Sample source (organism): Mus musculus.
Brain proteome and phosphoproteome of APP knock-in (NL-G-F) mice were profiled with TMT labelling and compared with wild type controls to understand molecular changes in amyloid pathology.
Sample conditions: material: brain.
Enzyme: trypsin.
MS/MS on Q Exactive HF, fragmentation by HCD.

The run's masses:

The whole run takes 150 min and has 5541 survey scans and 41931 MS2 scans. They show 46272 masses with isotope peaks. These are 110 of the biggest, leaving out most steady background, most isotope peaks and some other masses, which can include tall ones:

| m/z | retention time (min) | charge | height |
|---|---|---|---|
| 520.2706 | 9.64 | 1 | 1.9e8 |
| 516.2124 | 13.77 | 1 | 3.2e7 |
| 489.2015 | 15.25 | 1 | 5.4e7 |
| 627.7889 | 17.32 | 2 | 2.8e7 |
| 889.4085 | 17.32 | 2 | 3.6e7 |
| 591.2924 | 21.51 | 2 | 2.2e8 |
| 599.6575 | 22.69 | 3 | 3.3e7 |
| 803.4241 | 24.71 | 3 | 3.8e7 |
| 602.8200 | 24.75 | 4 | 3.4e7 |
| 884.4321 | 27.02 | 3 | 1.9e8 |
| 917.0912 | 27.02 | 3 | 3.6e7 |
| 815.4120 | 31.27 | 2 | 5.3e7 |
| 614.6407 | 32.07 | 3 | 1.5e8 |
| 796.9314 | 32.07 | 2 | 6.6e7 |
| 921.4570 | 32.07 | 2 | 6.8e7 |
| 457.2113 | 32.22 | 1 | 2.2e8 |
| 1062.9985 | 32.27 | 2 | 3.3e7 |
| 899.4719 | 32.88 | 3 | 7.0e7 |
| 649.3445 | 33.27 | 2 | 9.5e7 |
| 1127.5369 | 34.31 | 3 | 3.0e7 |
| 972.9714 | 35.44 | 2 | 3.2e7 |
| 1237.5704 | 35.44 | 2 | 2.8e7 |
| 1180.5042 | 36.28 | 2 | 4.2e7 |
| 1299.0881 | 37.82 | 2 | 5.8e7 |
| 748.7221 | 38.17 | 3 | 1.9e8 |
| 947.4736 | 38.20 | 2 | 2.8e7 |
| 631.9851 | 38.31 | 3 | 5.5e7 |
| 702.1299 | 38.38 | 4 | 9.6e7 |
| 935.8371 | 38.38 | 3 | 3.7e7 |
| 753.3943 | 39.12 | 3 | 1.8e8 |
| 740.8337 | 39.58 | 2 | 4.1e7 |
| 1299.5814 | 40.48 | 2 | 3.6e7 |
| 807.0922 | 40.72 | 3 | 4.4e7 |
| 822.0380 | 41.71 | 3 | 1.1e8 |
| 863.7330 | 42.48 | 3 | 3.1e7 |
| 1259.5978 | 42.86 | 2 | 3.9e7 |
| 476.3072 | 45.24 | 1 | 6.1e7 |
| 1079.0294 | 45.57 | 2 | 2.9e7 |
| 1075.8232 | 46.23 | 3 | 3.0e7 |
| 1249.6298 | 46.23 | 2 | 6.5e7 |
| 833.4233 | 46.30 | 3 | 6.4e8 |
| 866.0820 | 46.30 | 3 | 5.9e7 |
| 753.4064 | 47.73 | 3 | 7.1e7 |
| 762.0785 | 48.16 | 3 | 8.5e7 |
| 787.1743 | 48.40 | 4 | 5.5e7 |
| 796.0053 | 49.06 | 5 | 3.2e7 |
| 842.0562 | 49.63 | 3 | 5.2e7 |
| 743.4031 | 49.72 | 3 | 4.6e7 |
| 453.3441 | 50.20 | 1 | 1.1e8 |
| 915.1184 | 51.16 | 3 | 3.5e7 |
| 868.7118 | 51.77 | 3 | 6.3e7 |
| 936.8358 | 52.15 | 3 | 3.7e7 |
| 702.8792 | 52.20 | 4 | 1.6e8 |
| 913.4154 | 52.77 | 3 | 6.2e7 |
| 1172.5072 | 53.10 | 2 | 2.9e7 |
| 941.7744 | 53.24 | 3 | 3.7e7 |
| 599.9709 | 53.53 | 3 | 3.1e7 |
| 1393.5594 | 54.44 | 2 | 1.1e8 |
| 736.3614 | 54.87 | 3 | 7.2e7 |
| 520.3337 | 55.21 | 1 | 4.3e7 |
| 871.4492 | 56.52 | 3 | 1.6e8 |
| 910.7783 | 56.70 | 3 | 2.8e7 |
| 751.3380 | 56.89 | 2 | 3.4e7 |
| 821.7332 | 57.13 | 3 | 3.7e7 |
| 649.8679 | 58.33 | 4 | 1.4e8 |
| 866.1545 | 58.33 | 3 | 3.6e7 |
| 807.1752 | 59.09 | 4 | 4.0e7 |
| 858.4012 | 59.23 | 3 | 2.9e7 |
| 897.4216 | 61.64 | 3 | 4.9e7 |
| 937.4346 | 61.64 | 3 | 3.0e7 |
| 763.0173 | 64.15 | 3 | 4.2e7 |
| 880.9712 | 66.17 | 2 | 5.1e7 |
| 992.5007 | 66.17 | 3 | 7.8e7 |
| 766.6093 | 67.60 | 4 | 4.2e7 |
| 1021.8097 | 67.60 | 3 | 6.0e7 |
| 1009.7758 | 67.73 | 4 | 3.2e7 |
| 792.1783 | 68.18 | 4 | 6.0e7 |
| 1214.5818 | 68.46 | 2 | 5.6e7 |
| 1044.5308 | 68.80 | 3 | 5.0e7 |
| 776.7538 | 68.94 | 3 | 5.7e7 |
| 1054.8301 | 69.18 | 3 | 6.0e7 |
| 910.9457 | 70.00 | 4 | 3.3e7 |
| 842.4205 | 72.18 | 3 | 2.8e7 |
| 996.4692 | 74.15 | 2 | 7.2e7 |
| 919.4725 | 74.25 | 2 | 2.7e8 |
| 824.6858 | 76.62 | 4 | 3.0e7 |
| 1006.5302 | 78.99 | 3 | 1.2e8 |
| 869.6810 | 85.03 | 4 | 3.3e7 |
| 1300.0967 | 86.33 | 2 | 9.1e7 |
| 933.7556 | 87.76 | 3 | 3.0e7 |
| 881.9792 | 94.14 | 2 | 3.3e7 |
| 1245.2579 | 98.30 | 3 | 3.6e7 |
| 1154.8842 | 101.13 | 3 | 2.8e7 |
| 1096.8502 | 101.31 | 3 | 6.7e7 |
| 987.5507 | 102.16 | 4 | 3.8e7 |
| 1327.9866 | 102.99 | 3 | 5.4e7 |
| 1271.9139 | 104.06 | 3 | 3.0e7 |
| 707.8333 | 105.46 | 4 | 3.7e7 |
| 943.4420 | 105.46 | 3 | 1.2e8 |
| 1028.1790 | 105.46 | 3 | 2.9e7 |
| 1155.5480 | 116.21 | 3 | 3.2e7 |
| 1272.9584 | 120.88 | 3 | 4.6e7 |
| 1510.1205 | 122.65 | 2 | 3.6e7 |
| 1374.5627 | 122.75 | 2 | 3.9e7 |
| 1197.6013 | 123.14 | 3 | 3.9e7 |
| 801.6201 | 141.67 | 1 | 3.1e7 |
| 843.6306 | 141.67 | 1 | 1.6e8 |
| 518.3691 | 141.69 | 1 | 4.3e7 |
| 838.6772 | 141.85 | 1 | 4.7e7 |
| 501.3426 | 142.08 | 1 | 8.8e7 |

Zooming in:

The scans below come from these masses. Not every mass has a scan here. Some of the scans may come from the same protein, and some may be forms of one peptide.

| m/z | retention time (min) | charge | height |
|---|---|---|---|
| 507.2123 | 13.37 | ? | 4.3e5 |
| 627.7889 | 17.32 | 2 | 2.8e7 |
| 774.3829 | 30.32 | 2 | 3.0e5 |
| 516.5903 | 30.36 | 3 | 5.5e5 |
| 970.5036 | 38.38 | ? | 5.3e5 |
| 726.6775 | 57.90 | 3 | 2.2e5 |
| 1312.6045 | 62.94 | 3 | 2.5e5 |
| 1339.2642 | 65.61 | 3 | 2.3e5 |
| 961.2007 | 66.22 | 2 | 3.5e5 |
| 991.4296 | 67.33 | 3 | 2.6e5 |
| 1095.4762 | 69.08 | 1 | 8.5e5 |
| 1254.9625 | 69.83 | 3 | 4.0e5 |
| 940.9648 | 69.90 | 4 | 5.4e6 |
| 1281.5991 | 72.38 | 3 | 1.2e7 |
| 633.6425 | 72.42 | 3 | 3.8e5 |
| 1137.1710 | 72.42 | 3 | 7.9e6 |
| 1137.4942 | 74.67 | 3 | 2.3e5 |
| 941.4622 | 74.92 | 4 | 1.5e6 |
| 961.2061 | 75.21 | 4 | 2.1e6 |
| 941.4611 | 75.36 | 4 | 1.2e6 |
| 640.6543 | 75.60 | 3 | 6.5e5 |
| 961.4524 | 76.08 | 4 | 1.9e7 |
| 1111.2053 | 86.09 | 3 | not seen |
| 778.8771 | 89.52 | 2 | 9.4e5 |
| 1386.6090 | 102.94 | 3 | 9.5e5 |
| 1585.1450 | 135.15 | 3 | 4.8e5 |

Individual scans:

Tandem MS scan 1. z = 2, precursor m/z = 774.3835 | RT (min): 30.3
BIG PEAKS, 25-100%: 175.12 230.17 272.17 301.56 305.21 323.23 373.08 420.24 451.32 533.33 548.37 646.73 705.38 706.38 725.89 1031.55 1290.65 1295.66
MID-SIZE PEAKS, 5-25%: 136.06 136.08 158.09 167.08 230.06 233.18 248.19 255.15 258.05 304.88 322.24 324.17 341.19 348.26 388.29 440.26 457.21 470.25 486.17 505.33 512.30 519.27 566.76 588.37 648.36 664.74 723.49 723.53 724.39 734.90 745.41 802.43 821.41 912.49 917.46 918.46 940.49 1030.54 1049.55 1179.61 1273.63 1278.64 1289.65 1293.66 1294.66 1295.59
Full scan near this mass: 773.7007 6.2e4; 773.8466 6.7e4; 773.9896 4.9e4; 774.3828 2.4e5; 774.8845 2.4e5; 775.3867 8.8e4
Assignment: [TMTpro]-DLPDGHAVS[Phospho]PR
Posterior probability: 99%
Matched peaks: [(175.12, "y(1)"), (272.17, "y(2)"), (420.24, "b(1)"), (533.33, "b(2)"), (745.41, "b(4)"), (802.43, "b(5)"), (470.25, "b(6)(2+)"), (158.09, "y(1)-17"), (255.15, "y(2)-17"), (341.19, "y(3)-98"), (440.26, "y(4)-98"), (648.36, "y(6)-98"), (705.38, "y(7)-98"), (917.46, "y(9)-98"), (1030.54, "y(10)-98"), (505.33, "a(2)"), (305.21, "tag ion")]

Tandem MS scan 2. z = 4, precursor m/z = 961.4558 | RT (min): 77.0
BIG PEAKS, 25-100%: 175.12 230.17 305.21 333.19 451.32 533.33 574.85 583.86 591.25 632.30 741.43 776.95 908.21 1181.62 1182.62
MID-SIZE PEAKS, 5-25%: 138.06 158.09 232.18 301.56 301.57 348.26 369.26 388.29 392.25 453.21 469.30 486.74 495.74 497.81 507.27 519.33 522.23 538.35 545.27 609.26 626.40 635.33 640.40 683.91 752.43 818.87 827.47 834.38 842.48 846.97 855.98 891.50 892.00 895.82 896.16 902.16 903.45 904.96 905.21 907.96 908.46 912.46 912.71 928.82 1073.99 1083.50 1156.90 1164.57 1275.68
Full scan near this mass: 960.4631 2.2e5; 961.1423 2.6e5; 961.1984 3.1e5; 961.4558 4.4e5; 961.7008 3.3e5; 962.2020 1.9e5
Assignment: [TMTpro]-K[TMTpro]AEGATLSNATGAVES[Phospho]TSQAGDRGSVSS[Phospho]YDR isolated at M+2
Posterior probability: 15%
Other possibilities: [TMTpro]-K[TMTpro]AEGATLSNATGAVESTS[Phospho]QAGDRGSVSS[Phospho]YDR isolated at M+2 (15%); [TMTpro]-K[TMTpro]AEGATLSNAT[Phospho]GAVESTSQAGDRGSVSS[Phospho]YDR isolated at M+2 (15%); [TMTpro]-K[TMTpro]AEGATLSNATGAVESTSQAGDRGS[Phospho]VSS[Phospho]YDR isolated at M+2 (15%)
The fragments leave the site open.
Matched peaks (top candidate): [(175.12, "y(1)"), (453.21, "y(3)"), (369.26, "b(1)(2+)"), (469.30, "b(3)(2+)"), (497.81, "b(4)(2+)"), (533.33, "b(5)(2+)"), (583.86, "b(6)(2+)"), (640.40, "b(7)(2+)"), (683.91, "b(8)(2+)"), (158.09, "y(1)-17"), (522.23, "y(4)-98"), (609.26, "y(5)-98"), (574.85, "b(6)-18(2+)"), (846.97, "b(12)-17(2+)"), (305.21, "tag ion")]

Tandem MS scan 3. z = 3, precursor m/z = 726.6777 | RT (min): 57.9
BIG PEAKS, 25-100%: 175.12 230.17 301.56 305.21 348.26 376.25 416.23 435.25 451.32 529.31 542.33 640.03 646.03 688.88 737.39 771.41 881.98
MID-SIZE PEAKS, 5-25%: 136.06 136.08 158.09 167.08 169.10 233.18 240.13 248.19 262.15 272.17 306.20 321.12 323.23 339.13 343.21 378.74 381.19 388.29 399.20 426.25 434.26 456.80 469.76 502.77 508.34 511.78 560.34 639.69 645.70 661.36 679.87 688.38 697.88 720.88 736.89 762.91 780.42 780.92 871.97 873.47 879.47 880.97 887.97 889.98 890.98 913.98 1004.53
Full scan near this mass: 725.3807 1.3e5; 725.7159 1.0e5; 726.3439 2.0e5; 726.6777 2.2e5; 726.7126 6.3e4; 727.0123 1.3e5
Assignment: [TMTpro]-APSPS[Phospho]GLM[Oxidation]S[Phospho]PSRLPGSR isolated at M+1
Posterior probability: 60%
Other possibilities: [TMTpro]-APS[Phospho]PSGLM[Oxidation]S[Phospho]PSRLPGSR isolated at M+1 (25%); [TMTpro]-APSPS[Phospho]GLM[Oxidation]SPS[Phospho]RLPGSR isolated at M+1 (5%)
The fragments leave the site open.
Matched peaks (top candidate): [(175.12, "y(1)"), (262.15, "y(2)"), (416.23, "y(4)"), (529.31, "y(5)"), (343.21, "y(6)(2+)"), (435.25, "y(8)(2+)"), (376.25, "b(1)"), (560.34, "b(3)"), (158.09, "y(1)-17"), (399.20, "y(4)-17"), (426.25, "y(8)-18(2+)"), (469.76, "y(9)-98(2+)"), (542.33, "b(3)-18"), (348.26, "a(1)"), (305.21, "tag ion")]

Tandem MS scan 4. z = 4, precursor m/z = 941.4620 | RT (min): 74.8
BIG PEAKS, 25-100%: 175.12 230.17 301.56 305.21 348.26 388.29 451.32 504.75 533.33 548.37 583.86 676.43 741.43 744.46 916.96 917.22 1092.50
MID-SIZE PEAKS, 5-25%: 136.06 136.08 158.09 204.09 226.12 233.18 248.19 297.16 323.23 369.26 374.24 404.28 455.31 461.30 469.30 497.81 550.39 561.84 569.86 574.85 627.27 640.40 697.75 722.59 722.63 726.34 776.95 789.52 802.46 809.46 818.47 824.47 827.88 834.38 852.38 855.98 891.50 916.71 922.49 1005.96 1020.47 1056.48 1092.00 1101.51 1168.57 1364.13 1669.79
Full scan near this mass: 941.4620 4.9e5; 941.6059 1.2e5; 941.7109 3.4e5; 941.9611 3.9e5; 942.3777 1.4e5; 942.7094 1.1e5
Assignment: [TMTpro]-K[TMTpro]AEGATLSNATGAVESTSQAGDRGS[Phospho]VSSYDR isolated at M+2
Posterior probability: 95%
Matched peaks: [(175.12, "y(1)"), (627.27, "y(5)"), (726.34, "y(6)"), (369.26, "b(1)(2+)"), (469.30, "b(3)(2+)"), (497.81, "b(4)(2+)"), (533.33, "b(5)(2+)"), (583.86, "b(6)(2+)"), (640.40, "b(7)(2+)"), (158.09, "y(1)-17"), (852.38, "y(8)-98"), (504.75, "y(9)-98(2+)"), (827.88, "y(16)-98(2+)"), (1005.96, "y(20)-98(2+)"), (1056.48, "y(21)-98(2+)"), (1092.00, "y(22)-98(2+)"), (574.85, "b(6)-18(2+)"), (818.47, "b(11)-17(2+)"), (136.08, "imm. Y"), (305.21, "tag ion"), (1092.50, "y(22)-98(2+) 13C")]

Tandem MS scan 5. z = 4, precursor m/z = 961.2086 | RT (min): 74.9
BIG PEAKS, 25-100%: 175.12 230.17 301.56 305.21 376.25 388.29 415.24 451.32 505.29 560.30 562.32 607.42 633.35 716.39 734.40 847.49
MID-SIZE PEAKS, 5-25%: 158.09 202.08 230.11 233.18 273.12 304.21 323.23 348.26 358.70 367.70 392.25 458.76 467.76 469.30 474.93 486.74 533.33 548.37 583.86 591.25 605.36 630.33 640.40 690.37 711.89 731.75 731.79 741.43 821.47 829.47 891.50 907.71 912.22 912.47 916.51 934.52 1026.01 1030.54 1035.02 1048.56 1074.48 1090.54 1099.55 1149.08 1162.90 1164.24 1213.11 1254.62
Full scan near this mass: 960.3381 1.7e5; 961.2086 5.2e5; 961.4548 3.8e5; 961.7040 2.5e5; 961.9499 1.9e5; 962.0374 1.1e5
Assignment: none found

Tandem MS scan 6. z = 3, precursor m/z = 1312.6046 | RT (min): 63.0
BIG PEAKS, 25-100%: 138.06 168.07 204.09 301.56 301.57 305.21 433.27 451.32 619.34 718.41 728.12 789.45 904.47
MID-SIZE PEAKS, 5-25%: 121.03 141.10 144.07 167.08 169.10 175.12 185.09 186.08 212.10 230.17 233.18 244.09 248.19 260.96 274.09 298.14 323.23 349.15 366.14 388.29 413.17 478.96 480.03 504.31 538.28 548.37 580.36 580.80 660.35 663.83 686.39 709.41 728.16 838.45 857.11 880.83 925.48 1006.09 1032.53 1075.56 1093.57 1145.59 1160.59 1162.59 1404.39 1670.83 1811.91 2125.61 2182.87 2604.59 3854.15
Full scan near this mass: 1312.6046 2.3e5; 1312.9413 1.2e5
Assignment: [TMTpro]-QADVADQQTTELPAENGETENQS[Phospho]PASEEEK[TMTpro] isolated at M+2
Posterior probability: 50%
Other possibilities: [TMTpro]-QADVADQQT[Phospho]TELPAEN[Deamidated]GETENQSPASEEEK[TMTpro] isolated at M+1 (30%); [TMTpro]-QADVADQQT[Phospho]TELPAENGETEN[Deamidated]QSPASEEEK[TMTpro] isolated at M+1 (5%)
Matched peaks (top candidate): [(451.32, "y(1)"), (580.36, "y(2)"), (709.41, "y(3)"), (838.45, "y(4)"), (925.48, "y(5)"), (1093.57, "y(7)"), (433.27, "b(1)"), (504.31, "b(2)"), (619.34, "b(3)"), (718.41, "b(4)"), (789.45, "b(5)"), (904.47, "b(6)"), (1032.53, "b(7)"), (1160.59, "b(8)"), (1075.56, "y(7)-18"), (538.28, "y(7)-18(2+)"), (1162.59, "y(8)-98"), (298.14, "internal PAE"), (305.21, "tag ion")]

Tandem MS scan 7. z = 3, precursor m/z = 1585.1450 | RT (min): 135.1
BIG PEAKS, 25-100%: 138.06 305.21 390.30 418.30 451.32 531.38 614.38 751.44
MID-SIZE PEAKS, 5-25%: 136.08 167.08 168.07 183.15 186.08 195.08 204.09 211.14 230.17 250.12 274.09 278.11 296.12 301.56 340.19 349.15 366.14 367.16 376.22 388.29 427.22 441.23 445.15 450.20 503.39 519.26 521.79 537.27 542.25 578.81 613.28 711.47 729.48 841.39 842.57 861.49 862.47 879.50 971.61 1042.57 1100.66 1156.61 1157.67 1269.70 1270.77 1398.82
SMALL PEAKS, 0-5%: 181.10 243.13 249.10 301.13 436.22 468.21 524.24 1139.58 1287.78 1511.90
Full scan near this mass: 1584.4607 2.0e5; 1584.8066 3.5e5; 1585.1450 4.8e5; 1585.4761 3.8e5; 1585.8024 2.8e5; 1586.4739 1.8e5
Assignment: [+304.2071]-IADFGFSNLFT[+79.9663]PGQLLK[+304.2071]TWC[+58.0055]GSPPYAAPELFEGK[+304.2071] isolated at M+1
Posterior probability: 20%
Other possibilities: [+304.2071]-IADFGFSNLFTPGQLLK[+304.2071]TWC[+58.0055]GS[+79.9663]PPYAAPELFEGK[+304.2071] isolated at M+1 (15%); [+304.2071]-IADFGFSNLFTPGQLLK[+304.2071]TWC[+58.0055]GSPPY[+79.9663]AAPELFEGK[+304.2071] isolated at M+1 (10%); [+304.2071]-IADFGFSNLFT[+79.9663]PGQ[+0.9840]LLK[+304.2071]TWC[+58.0055]GSPPYAAPELFEGK[+304.2071] (10%)
Matched peaks (top candidate): [(451.32, "y(1)"), (418.30, "b(1)"), (751.44, "b(4)"), (1042.57, "b(7)"), (1156.61, "b(8)"), (1269.70, "b(9)"), (1139.58, "b(8)-17"), (390.30, "a(1)"), (136.08, "imm. Y")]

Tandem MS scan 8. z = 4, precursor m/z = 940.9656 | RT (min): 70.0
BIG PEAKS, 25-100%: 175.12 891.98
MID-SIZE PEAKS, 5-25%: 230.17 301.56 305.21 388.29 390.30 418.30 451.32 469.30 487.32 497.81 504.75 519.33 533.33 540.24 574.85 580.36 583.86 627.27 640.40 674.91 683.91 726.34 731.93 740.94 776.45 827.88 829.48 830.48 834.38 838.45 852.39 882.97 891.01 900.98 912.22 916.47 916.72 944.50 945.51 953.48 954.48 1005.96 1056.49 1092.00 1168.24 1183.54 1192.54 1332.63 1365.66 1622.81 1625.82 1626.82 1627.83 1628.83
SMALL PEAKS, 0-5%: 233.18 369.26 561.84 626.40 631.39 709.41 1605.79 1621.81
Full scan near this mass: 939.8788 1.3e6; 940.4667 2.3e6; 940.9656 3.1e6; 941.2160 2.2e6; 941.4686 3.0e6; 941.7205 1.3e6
Assignment: [TMTpro]-K[TMTpro]AEGATLSNATGAVESTSQAGDRGS[Phospho]VSSYDR
Posterior probability: 95%
Matched peaks: [(175.12, "y(1)"), (540.24, "y(4)"), (627.27, "y(5)"), (726.34, "y(6)"), (369.26, "b(1)(2+)"), (469.30, "b(3)(2+)"), (497.81, "b(4)(2+)"), (533.33, "b(5)(2+)"), (583.86, "b(6)(2+)"), (640.40, "b(7)(2+)"), (683.91, "b(8)(2+)"), (740.94, "b(9)(2+)"), (776.45, "b(10)(2+)"), (891.01, "b(13)(2+)"), (852.39, "y(8)-98"), (504.75, "y(9)-98(2+)"), (827.88, "y(16)-98(2+)"), (1005.96, "y(20)-98(2+)"), (1056.49, "y(21)-98(2+)"), (1092.00, "y(22)-98(2+)"), (1192.54, "y(24)-98(2+)"), (574.85, "b(6)-18(2+)"), (631.39, "b(7)-18(2+)"), (674.91, "b(8)-18(2+)"), (731.93, "b(9)-18(2+)"), (916.47, "parent-98(4+)"), (305.21, "tag ion"), (916.72, "parent-98(4+) 13C")]

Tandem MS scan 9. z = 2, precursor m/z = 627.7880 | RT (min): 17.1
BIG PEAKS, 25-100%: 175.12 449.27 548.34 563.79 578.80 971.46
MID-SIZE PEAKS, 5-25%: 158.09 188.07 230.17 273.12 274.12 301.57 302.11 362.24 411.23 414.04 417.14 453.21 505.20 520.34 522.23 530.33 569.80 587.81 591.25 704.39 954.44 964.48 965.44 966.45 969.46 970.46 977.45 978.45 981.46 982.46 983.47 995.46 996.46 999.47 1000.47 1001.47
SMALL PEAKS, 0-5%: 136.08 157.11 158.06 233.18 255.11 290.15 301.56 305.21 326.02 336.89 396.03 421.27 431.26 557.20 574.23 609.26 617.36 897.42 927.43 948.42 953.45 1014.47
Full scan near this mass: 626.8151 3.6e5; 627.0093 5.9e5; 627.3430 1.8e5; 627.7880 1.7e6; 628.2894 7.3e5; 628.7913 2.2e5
Assignment: [TMTpro]-GSVSS[Phospho]YDR
Posterior probability: 90%
Other possibilities: [TMTpro]-GSVS[Phospho]SYDR (10%)
The fragments leave the site open.
Matched peaks (top candidate): [(175.12, "y(1)"), (290.15, "y(2)"), (453.21, "y(3)"), (362.24, "b(1)"), (449.27, "b(2)"), (548.34, "b(3)"), (157.11, "y(1)-18"), (158.09, "y(1)-17"), (273.12, "y(2)-17"), (522.23, "y(4)-98"), (609.26, "y(5)-98"), (431.26, "b(2)-18"), (530.33, "b(3)-18"), (617.36, "b(4)-18"), (704.39, "b(5)-98"), (421.27, "a(2)"), (520.34, "a(3)"), (578.80, "parent-98(2+)"), (136.08, "imm. Y"), (305.21, "tag ion")]

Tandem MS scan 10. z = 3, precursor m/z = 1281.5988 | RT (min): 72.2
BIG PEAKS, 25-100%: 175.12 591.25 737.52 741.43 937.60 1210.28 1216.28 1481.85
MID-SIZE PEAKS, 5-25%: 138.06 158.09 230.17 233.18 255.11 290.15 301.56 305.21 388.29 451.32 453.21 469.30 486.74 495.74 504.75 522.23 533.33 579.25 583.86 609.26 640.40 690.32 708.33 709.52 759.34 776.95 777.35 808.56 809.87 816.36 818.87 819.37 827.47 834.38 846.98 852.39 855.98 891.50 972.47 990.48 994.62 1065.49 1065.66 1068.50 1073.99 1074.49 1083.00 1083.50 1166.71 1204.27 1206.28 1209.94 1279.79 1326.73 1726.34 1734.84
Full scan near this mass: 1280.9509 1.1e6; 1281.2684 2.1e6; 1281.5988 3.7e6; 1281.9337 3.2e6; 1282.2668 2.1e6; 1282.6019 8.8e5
Assignment: [TMTpro]-K[TMTpro]AEGATLSNATGAVESTS[Phospho]QAGDRGSVSS[Phospho]YDR isolated at M+2
Posterior probability: 25%
Other possibilities: [TMTpro]-K[TMTpro]AEGATLS[Phospho]NATGAVESTSQAGDRGSVSS[Phospho]YDR isolated at M+2 (20%); [TMTpro]-K[TMTpro]AEGATLSNATGAVES[Phospho]TSQAGDRGSVSS[Phospho]YDR isolated at M+2 (15%); [TMTpro]-K[TMTpro]AEGATLSNAT[Phospho]GAVESTSQAGDRGSVSS[Phospho]YDR isolated at M+2 (15%)
The fragments leave the site open.
Matched peaks (top candidate): [(175.12, "y(1)"), (290.15, "y(2)"), (453.21, "y(3)"), (737.52, "b(1)"), (808.56, "b(2)"), (937.60, "b(3)"), (469.30, "b(3)(2+)"), (994.62, "b(4)"), (1065.66, "b(5)"), (533.33, "b(5)(2+)"), (1166.71, "b(6)"), (583.86, "b(6)(2+)"), (1279.79, "b(7)"), (640.40, "b(7)(2+)"), (158.09, "y(1)-17"), (522.23, "y(4)-98"), (609.26, "y(5)-98"), (708.33, "y(6)-98"), (852.39, "y(8)-98"), (504.75, "y(9)-98(2+)"), (690.32, "y(13)-98(2+)"), (846.98, "b(12)-17(2+)"), (709.52, "a(1)"), (305.21, "tag ion")]

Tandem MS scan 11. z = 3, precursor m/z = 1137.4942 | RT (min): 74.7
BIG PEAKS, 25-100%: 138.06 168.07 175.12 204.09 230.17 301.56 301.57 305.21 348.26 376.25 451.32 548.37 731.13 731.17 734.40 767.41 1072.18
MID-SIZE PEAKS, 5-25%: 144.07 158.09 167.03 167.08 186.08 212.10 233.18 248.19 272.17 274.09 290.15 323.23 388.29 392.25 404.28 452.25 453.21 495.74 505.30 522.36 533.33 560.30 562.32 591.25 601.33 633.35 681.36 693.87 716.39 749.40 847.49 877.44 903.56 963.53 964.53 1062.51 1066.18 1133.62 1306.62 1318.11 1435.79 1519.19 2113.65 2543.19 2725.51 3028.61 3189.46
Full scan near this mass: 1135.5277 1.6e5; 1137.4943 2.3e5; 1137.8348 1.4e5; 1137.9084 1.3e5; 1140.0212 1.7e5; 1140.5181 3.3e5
Assignment: unassigned

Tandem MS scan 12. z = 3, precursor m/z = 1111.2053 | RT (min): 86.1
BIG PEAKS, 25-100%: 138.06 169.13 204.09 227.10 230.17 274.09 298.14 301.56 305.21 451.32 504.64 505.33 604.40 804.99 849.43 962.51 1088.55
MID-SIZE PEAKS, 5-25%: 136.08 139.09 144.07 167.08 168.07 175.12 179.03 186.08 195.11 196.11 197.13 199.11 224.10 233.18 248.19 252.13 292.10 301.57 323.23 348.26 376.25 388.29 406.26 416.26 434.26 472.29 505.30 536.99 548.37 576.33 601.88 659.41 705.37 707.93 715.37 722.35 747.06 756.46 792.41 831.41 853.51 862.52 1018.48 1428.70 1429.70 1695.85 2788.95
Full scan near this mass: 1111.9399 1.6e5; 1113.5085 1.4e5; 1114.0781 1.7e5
Assignment: [TMTpro]-AEAESGLGS[Phospho]PTSTPVAPEALSSEM[Oxidation]SELGAR
Posterior probability: 60%
Other possibilities: [TMTpro]-AEAESGLGSPTSTPVAPEALS[Phospho]SEM[Oxidation]SELGAR (10%); [TMTpro]-AEAESGLGSPTSTPVAPEALSS[Phospho]EM[Oxidation]SELGAR (5%)
The fragments leave the site open.
Matched peaks (top candidate): [(175.12, "y(1)"), (416.26, "y(4)"), (376.25, "b(1)"), (505.30, "b(2)"), (576.33, "b(3)"), (705.37, "b(4)"), (792.41, "b(5)"), (849.43, "b(6)"), (962.51, "b(7)"), (715.37, "y(7)-64"), (1018.48, "y(10)-64"), (1428.70, "y(14)-64"), (1695.85, "y(17)-64"), (831.41, "b(6)-18"), (1088.55, "b(9)-98"), (348.26, "a(1)"), (305.21, "tag ion"), (1429.70, "y(14)-64 13C")]

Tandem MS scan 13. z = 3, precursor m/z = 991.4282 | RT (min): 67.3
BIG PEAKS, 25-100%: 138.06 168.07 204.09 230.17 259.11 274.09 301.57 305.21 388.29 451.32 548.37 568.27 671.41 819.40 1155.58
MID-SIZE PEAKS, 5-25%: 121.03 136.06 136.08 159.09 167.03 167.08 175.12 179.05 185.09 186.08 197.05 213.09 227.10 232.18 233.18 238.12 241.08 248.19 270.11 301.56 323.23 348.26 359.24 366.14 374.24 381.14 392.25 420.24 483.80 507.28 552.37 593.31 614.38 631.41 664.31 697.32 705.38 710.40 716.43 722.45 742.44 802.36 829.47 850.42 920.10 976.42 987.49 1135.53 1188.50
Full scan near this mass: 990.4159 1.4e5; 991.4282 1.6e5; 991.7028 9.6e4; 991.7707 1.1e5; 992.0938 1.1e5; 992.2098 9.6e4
Assignment: [TMTpro]-DEDGES[Phospho]GPDEGPDLEESSAGYK[TMTpro] isolated at M+1
Posterior probability: 90%
Matched peaks: [(451.32, "y(1)"), (614.38, "y(2)"), (671.41, "y(3)"), (742.44, "y(4)"), (829.47, "y(5)"), (420.24, "b(1)"), (664.31, "b(3)"), (976.42, "b(7)-98"), (1188.50, "b(9)-98"), (392.25, "a(1)"), (136.08, "imm. Y"), (305.21, "tag ion")]

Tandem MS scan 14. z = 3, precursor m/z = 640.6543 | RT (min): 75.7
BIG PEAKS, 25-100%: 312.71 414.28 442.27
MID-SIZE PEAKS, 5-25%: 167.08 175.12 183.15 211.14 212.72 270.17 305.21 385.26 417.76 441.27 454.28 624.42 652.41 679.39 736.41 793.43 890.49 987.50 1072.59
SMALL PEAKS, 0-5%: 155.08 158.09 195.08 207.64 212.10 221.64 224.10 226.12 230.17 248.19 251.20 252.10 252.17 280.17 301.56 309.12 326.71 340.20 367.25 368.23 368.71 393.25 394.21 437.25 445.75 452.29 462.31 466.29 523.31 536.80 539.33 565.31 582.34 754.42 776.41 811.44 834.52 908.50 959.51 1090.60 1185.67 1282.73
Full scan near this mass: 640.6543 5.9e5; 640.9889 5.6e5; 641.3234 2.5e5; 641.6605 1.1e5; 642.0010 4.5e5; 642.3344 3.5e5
Assignment: [TMTpro]-HPLLS[Phospho]PGGPQS[Phospho]PLR
Posterior probability: 99%
Matched peaks: [(175.12, "y(1)"), (385.26, "y(3)"), (442.27, "b(1)"), (221.64, "b(1)(2+)"), (539.33, "b(2)"), (270.17, "b(2)(2+)"), (652.41, "b(3)"), (326.71, "b(3)(2+)"), (158.09, "y(1)-17"), (367.25, "y(3)-18"), (368.23, "y(3)-17"), (454.28, "y(4)-98"), (582.34, "y(5)-98"), (679.39, "y(6)-98"), (340.20, "y(6)-98(2+)"), (736.41, "y(7)-98"), (368.71, "y(7)-98(2+)"), (793.43, "y(8)-98"), (890.49, "y(9)-98"), (445.75, "y(9)-98(2+)"), (834.52, "b(5)-98"), (417.76, "b(5)-98(2+)"), (466.29, "b(6)-98(2+)"), (523.31, "b(8)-98(2+)"), (414.28, "a(1)"), (624.42, "a(3)"), (155.08, "internal PG"), (183.15, "internal PL-28"), (211.14, "internal PL"), (212.10, "internal PGG"), (226.12, "internal PQ"), (305.21, "tag ion")]

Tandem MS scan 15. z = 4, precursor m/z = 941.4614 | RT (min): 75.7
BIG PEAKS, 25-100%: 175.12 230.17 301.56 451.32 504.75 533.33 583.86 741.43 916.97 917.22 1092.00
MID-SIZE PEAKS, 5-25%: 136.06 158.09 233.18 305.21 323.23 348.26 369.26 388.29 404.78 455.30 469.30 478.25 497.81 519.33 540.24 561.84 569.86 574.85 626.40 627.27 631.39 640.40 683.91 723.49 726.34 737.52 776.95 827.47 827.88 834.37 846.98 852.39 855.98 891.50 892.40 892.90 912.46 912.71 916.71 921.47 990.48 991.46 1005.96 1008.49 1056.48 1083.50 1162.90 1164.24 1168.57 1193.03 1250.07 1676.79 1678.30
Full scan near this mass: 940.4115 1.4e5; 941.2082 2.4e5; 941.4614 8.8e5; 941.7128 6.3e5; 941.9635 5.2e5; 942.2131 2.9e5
Assignment: [TMTpro]-K[TMTpro]AEGATLSNATGAVESTSQAGDRGS[Phospho]VSSYDR isolated at M+2
Posterior probability: 98%
Matched peaks: [(175.12, "y(1)"), (540.24, "y(4)"), (627.27, "y(5)"), (726.34, "y(6)"), (737.52, "b(1)"), (369.26, "b(1)(2+)"), (404.78, "b(2)(2+)"), (469.30, "b(3)(2+)"), (497.81, "b(4)(2+)"), (533.33, "b(5)(2+)"), (583.86, "b(6)(2+)"), (640.40, "b(7)(2+)"), (683.91, "b(8)(2+)"), (158.09, "y(1)-17"), (852.39, "y(8)-98"), (1008.49, "y(9)-98"), (504.75, "y(9)-98(2+)"), (827.88, "y(16)-98(2+)"), (892.40, "y(17)-98(2+)"), (1005.96, "y(20)-98(2+)"), (1056.48, "y(21)-98(2+)"), (1092.00, "y(22)-98(2+)"), (574.85, "b(6)-18(2+)"), (631.39, "b(7)-18(2+)"), (846.98, "b(12)-17(2+)"), (305.21, "tag ion"), (892.90, "y(17)-98(2+) 13C")]

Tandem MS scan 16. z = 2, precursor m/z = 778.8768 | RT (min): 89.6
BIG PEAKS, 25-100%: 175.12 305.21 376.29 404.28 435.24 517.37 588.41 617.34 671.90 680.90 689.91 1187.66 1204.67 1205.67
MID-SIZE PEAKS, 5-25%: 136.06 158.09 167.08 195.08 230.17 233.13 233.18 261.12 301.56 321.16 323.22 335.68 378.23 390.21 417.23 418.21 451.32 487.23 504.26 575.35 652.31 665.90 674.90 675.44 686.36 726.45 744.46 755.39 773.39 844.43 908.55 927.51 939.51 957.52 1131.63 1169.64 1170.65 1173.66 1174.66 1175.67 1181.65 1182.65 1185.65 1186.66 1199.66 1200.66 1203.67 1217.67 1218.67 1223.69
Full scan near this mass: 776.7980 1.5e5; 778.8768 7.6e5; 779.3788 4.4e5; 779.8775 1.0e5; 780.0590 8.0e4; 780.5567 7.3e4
Assignment: [TMTpro]-VLASS[Phospho]LS[Phospho]PYR
Posterior probability: 98%
Matched peaks: [(175.12, "y(1)"), (435.24, "y(3)"), (404.28, "b(1)"), (517.37, "b(2)"), (588.41, "b(3)"), (675.44, "b(4)"), (158.09, "y(1)-17"), (321.16, "y(2)-17"), (417.23, "y(3)-18"), (418.21, "y(3)-17"), (504.26, "y(4)-98"), (617.34, "y(5)-98"), (744.46, "b(5)-98"), (376.29, "a(1)"), (305.21, "tag ion")]

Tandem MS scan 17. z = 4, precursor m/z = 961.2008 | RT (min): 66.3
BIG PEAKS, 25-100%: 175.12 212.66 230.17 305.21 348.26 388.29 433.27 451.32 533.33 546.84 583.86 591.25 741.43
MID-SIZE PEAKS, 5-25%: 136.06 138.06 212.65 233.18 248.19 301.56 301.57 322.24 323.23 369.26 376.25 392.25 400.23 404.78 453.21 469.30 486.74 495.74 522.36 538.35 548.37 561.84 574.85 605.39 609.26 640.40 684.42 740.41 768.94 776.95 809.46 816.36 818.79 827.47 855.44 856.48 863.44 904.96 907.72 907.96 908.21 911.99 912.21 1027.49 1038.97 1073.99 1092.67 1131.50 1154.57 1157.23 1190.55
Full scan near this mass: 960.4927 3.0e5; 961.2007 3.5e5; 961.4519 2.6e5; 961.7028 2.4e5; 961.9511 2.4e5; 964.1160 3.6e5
Assignment: no confident match

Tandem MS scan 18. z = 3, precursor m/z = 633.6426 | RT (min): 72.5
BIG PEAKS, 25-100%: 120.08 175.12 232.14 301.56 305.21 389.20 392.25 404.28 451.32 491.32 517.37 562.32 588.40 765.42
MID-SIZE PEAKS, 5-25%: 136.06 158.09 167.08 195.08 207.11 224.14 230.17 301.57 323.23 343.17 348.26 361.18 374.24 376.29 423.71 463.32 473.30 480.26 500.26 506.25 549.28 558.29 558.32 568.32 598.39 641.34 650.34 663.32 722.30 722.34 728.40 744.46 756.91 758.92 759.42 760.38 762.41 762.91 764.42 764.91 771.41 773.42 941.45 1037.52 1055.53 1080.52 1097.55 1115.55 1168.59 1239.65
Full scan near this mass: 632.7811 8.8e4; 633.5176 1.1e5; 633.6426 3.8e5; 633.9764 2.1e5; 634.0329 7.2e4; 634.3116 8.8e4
Relative to scan 16, this peptide measures about 342.17 Da heavier. Recurring here: that scan's b(1), b(2), b(3) and y(1).
Assignment: [TMTpro]-VLASS[Phospho]LS[Phospho]PYREGR
Posterior probability: 65%
Other possibilities: [TMTpro]-VLAS[Phospho]SLS[Phospho]PYREGR (30%)
The fragments leave the site open.
Matched peaks (top candidate): [(175.12, "y(1)"), (232.14, "y(2)"), (361.18, "y(3)"), (389.20, "y(6)(2+)"), (404.28, "b(1)"), (517.37, "b(2)"), (588.40, "b(3)"), (158.09, "y(1)-17"), (343.17, "y(3)-18"), (500.26, "y(4)-17"), (663.32, "y(5)-17"), (760.38, "y(6)-17"), (423.71, "y(7)-98(2+)"), (480.26, "y(8)-98(2+)"), (744.46, "b(5)-98"), (376.29, "a(1)"), (305.21, "tag ion")]

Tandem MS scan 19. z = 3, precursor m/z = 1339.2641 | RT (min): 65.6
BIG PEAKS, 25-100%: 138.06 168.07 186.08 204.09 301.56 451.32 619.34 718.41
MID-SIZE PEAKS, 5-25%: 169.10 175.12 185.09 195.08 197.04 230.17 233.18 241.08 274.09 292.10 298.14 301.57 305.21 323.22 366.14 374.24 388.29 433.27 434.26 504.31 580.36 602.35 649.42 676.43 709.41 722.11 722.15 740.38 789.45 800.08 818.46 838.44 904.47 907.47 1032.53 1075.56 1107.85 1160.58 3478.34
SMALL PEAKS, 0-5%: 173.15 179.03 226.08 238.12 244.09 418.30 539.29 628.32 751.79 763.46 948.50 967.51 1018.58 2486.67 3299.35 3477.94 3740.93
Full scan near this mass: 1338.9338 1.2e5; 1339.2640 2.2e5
Assignment: [TMTpro]-QADVADQQTTELPAENGETENQS[Phospho]PAS[Phospho]EEEK[TMTpro] isolated at M+2
Posterior probability: 55%
Other possibilities: [TMTpro]-QADVADQQT[Phospho]TELPAENGETENQSPAS[Phospho]EEEK[TMTpro] isolated at M+2 (15%); [TMTpro]-QADVADQQTT[Phospho]ELPAENGETENQSPAS[Phospho]EEEK[TMTpro] isolated at M+2 (10%)
The fragments leave the site open.
Matched peaks (top candidate): [(451.32, "y(1)"), (580.36, "y(2)"), (709.41, "y(3)"), (838.44, "y(4)"), (433.27, "b(1)"), (504.31, "b(2)"), (619.34, "b(3)"), (718.41, "b(4)"), (789.45, "b(5)"), (904.47, "b(6)"), (1032.53, "b(7)"), (1160.58, "b(8)"), (907.47, "y(5)-98"), (1075.56, "y(7)-98"), (298.14, "internal PAE"), (305.21, "tag ion")]

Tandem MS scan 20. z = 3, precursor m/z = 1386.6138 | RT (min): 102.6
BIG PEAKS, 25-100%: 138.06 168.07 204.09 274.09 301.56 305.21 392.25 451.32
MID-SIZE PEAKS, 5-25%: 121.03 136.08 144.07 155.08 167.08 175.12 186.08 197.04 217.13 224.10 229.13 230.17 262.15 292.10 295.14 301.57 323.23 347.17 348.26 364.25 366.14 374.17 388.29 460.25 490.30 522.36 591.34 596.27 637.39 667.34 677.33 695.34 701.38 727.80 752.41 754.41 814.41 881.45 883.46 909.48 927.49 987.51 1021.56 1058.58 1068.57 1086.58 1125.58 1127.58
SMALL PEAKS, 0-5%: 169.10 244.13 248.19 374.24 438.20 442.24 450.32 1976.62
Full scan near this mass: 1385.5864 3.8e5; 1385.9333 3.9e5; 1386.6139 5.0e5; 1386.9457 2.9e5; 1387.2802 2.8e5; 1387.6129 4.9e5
Assignment: [TMTpro]-GQTYATEWSDDESGNPFGGNEAN[Deamidated]GGANPFEDDAK[TMTpro] isolated at M+1
Posterior probability: 55%
Other possibilities: [TMTpro]-GQTYATEWSDDESGNPFGGN[Deamidated]EANGGANPFEDDAK[TMTpro] isolated at M+1 (10%); [TMTpro]-GQTYATEWSDDESGN[Deamidated]PFGGNEANGGANPFEDDAK[TMTpro] isolated at M+1 (10%); [TMTpro]-GQTYATEWSDDESGNPFGGNEANGGAN[Deamidated]PFEDDAK[TMTpro] isolated at M+1 (5%)
Matched peaks (top candidate): [(451.32, "y(1)"), (522.36, "y(2)"), (637.39, "y(3)"), (752.41, "y(4)"), (881.45, "y(5)"), (1125.58, "y(7)"), (490.30, "b(2)"), (591.34, "b(3)"), (754.41, "b(4)"), (136.08, "imm. Y"), (305.21, "tag ion")]

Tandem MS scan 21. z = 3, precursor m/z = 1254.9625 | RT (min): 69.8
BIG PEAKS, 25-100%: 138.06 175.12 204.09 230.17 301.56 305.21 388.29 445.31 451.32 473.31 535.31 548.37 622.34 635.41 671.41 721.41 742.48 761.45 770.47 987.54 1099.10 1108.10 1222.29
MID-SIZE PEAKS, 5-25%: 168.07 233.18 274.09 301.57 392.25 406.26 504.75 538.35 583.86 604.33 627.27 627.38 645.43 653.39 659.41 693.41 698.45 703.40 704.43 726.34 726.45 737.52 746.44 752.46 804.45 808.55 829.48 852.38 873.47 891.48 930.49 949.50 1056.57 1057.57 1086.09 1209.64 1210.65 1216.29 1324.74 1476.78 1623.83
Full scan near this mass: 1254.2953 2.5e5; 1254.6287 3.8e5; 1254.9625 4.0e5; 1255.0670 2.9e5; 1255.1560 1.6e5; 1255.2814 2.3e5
Assignment: [TMTpro]-K[TMTpro]AEGATLSNATGAVESTSQAGDRGS[Phospho]VSSYDR isolated at M+2
Posterior probability: 80%
Matched peaks: [(175.12, "y(1)"), (627.27, "y(5)"), (726.34, "y(6)"), (737.52, "b(1)"), (808.55, "b(2)"), (583.86, "b(6)(2+)"), (1099.10, "b(17)(2+)"), (852.38, "y(8)-98"), (504.75, "y(9)-98(2+)"), (305.21, "tag ion")]

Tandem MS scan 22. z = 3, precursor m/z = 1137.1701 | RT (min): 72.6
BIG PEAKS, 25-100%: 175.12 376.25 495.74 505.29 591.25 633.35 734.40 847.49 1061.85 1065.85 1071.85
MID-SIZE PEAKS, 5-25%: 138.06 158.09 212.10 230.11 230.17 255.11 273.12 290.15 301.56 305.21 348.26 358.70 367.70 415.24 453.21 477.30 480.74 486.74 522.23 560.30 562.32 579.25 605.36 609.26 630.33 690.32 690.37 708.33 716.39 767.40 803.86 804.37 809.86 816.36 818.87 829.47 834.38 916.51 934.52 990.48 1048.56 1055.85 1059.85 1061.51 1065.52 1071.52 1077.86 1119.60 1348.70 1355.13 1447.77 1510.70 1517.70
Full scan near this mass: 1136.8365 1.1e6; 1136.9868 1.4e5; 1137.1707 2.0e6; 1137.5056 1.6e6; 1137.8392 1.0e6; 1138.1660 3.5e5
Assignment: [TMTpro]-AEGATLSNATGAVESTS[Phospho]QAGDRGSVSS[Phospho]YDR isolated at M+1
Posterior probability: 40%
Other possibilities: [TMTpro]-AEGATLSNATGAVES[Phospho]TSQAGDRGSVSS[Phospho]YDR isolated at M+1 (25%); [TMTpro]-AEGATLSNATGAVEST[Phospho]SQAGDRGSVSS[Phospho]YDR isolated at M+1 (15%); [TMTpro]-AEGATLSNATGAVESTSQAGDRGS[Phospho]VSS[Phospho]YDR isolated at M+1 (15%)
The fragments leave the site open.
Matched peaks (top candidate): [(175.12, "y(1)"), (290.15, "y(2)"), (453.21, "y(3)"), (376.25, "b(1)"), (505.29, "b(2)"), (562.32, "b(3)"), (633.35, "b(4)"), (734.40, "b(5)"), (847.49, "b(6)"), (934.52, "b(7)"), (1048.56, "b(8)"), (1119.60, "b(9)"), (1348.70, "b(12)"), (1447.77, "b(13)"), (158.09, "y(1)-17"), (273.12, "y(2)-17"), (522.23, "y(4)-98"), (609.26, "y(5)-98"), (708.33, "y(6)-98"), (690.32, "y(13)-98(2+)"), (716.39, "b(5)-18"), (829.47, "b(6)-18"), (916.51, "b(7)-18"), (348.26, "a(1)"), (477.30, "a(2)"), (605.36, "a(4)"), (212.10, "internal GAT-18"), (230.11, "internal GAT"), (305.21, "tag ion")]

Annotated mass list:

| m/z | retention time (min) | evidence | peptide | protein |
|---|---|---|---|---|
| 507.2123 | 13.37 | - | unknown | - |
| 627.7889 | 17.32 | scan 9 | [TMTpro]-GSVSS[Phospho]YDR (site uncertain) | Pacsin1 |
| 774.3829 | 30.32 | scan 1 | [TMTpro]-DLPDGHAVS[Phospho]PR | Camsap3 |
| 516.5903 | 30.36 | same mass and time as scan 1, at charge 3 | [TMTpro]-DLPDGHAVS[Phospho]PR | Camsap3 |
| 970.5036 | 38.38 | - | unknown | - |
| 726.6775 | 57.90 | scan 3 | [TMTpro]-APSPS[Phospho]GLM[Oxidation]S[Phospho]PSRLPGSR isolated at M+1 (site uncertain) | Camsap3 |
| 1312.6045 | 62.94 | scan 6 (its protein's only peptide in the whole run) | [TMTpro]-QADVADQQTTELPAENGETENQS[Phospho]PASEEEK[TMTpro] isolated at M+2 (modification uncertain) | Hmgn1 (rests on one peptide) |
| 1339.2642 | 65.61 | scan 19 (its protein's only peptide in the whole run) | [TMTpro]-QADVADQQTTELPAENGETENQS[Phospho]PAS[Phospho]EEEK[TMTpro] isolated at M+2 (site uncertain) | Hmgn1 (rests on one peptide) |
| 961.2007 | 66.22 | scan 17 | unknown | - |
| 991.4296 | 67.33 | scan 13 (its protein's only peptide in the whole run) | [TMTpro]-DEDGES[Phospho]GPDEGPDLEESSAGYK[TMTpro] isolated at M+1 | Hdac5 (rests on one peptide) |
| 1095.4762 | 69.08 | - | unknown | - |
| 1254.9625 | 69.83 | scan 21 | [TMTpro]-K[TMTpro]AEGATLSNATGAVESTSQAGDRGS[Phospho]VSSYDR isolated at M+2 (uncertain) | Pacsin1, if the peptide is right |
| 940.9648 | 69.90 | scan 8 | [TMTpro]-K[TMTpro]AEGATLSNATGAVESTSQAGDRGS[Phospho]VSSYDR | Pacsin1 |
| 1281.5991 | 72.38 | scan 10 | [TMTpro]-K[TMTpro]AEGATLSNATGAVESTS[Phospho]QAGDRGSVSS[Phospho]YDR isolated at M+2 (only a guess) | Pacsin1, if the peptide is right |
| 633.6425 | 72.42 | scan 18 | [TMTpro]-VLASS[Phospho]LS[Phospho]PYREGR (site uncertain) | Ccser1 |
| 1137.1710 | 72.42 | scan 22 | [TMTpro]-AEGATLSNATGAVESTS[Phospho]QAGDRGSVSS[Phospho]YDR isolated at M+1 (site uncertain) | Pacsin1 |
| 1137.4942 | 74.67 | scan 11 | unknown | - |
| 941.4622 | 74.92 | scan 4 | [TMTpro]-K[TMTpro]AEGATLSNATGAVESTSQAGDRGS[Phospho]VSSYDR isolated at M+2 | Pacsin1 |
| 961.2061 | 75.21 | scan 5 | unknown | - |
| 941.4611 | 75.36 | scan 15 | [TMTpro]-K[TMTpro]AEGATLSNATGAVESTSQAGDRGS[Phospho]VSSYDR isolated at M+2 | Pacsin1 |
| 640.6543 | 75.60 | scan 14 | [TMTpro]-HPLLS[Phospho]PGGPQS[Phospho]PLR | Camsap3 |
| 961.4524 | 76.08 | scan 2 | [TMTpro]-K[TMTpro]AEGATLSNATGAVES[Phospho]TSQAGDRGSVSS[Phospho]YDR isolated at M+2 (only a guess) | Pacsin1, if the peptide is right |
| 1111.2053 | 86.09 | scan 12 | [TMTpro]-AEAESGLGS[Phospho]PTSTPVAPEALSSEM[Oxidation]SELGAR (uncertain) | Camsap3, if the peptide is right |
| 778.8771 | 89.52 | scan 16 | [TMTpro]-VLASS[Phospho]LS[Phospho]PYR | Ccser1 |
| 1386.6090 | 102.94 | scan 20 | [TMTpro]-GQTYATEWSDDESGNPFGGNEAN[Deamidated]GGANPFEDDAK[TMTpro] isolated at M+1 (uncertain) | Pacsin1 |
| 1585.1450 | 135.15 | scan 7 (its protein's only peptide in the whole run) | [+304.2071]-IADFGFSNLFT[+79.9663]PGQLLK[+304.2071]TWC[+58.0055]GSPPYAAPELFEGK[+304.2071] isolated at M+1 (only a guess) | Sik3, if the peptide is right (rests on one peptide) |

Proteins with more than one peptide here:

- Scans 1, 3 and 14: 3 peptides of Calmodulin-regulated spectrin-associated protein 3 (Camsap3, Q80VC9). These scans cover residues 326-336, 358-371 and 1075-1091 of its 1252 residues. Scan 12 may belong here too.
- Scans 4, 8, 9, 15, 20 and 22: 4 peptides of Protein kinase C and casein kinase substrate in neurons protein 1 (Pacsin1, Q61644). These scans cover residues 319-383 of its 441 residues. Scans 2, 10 and 21 may belong here too.
- Scans 16 and 18: 2 peptides of Serine-rich coiled-coil domain-containing protein 1 (Ccser1, Q8C0C4). These scans cover residues 440-452 of its 895 residues.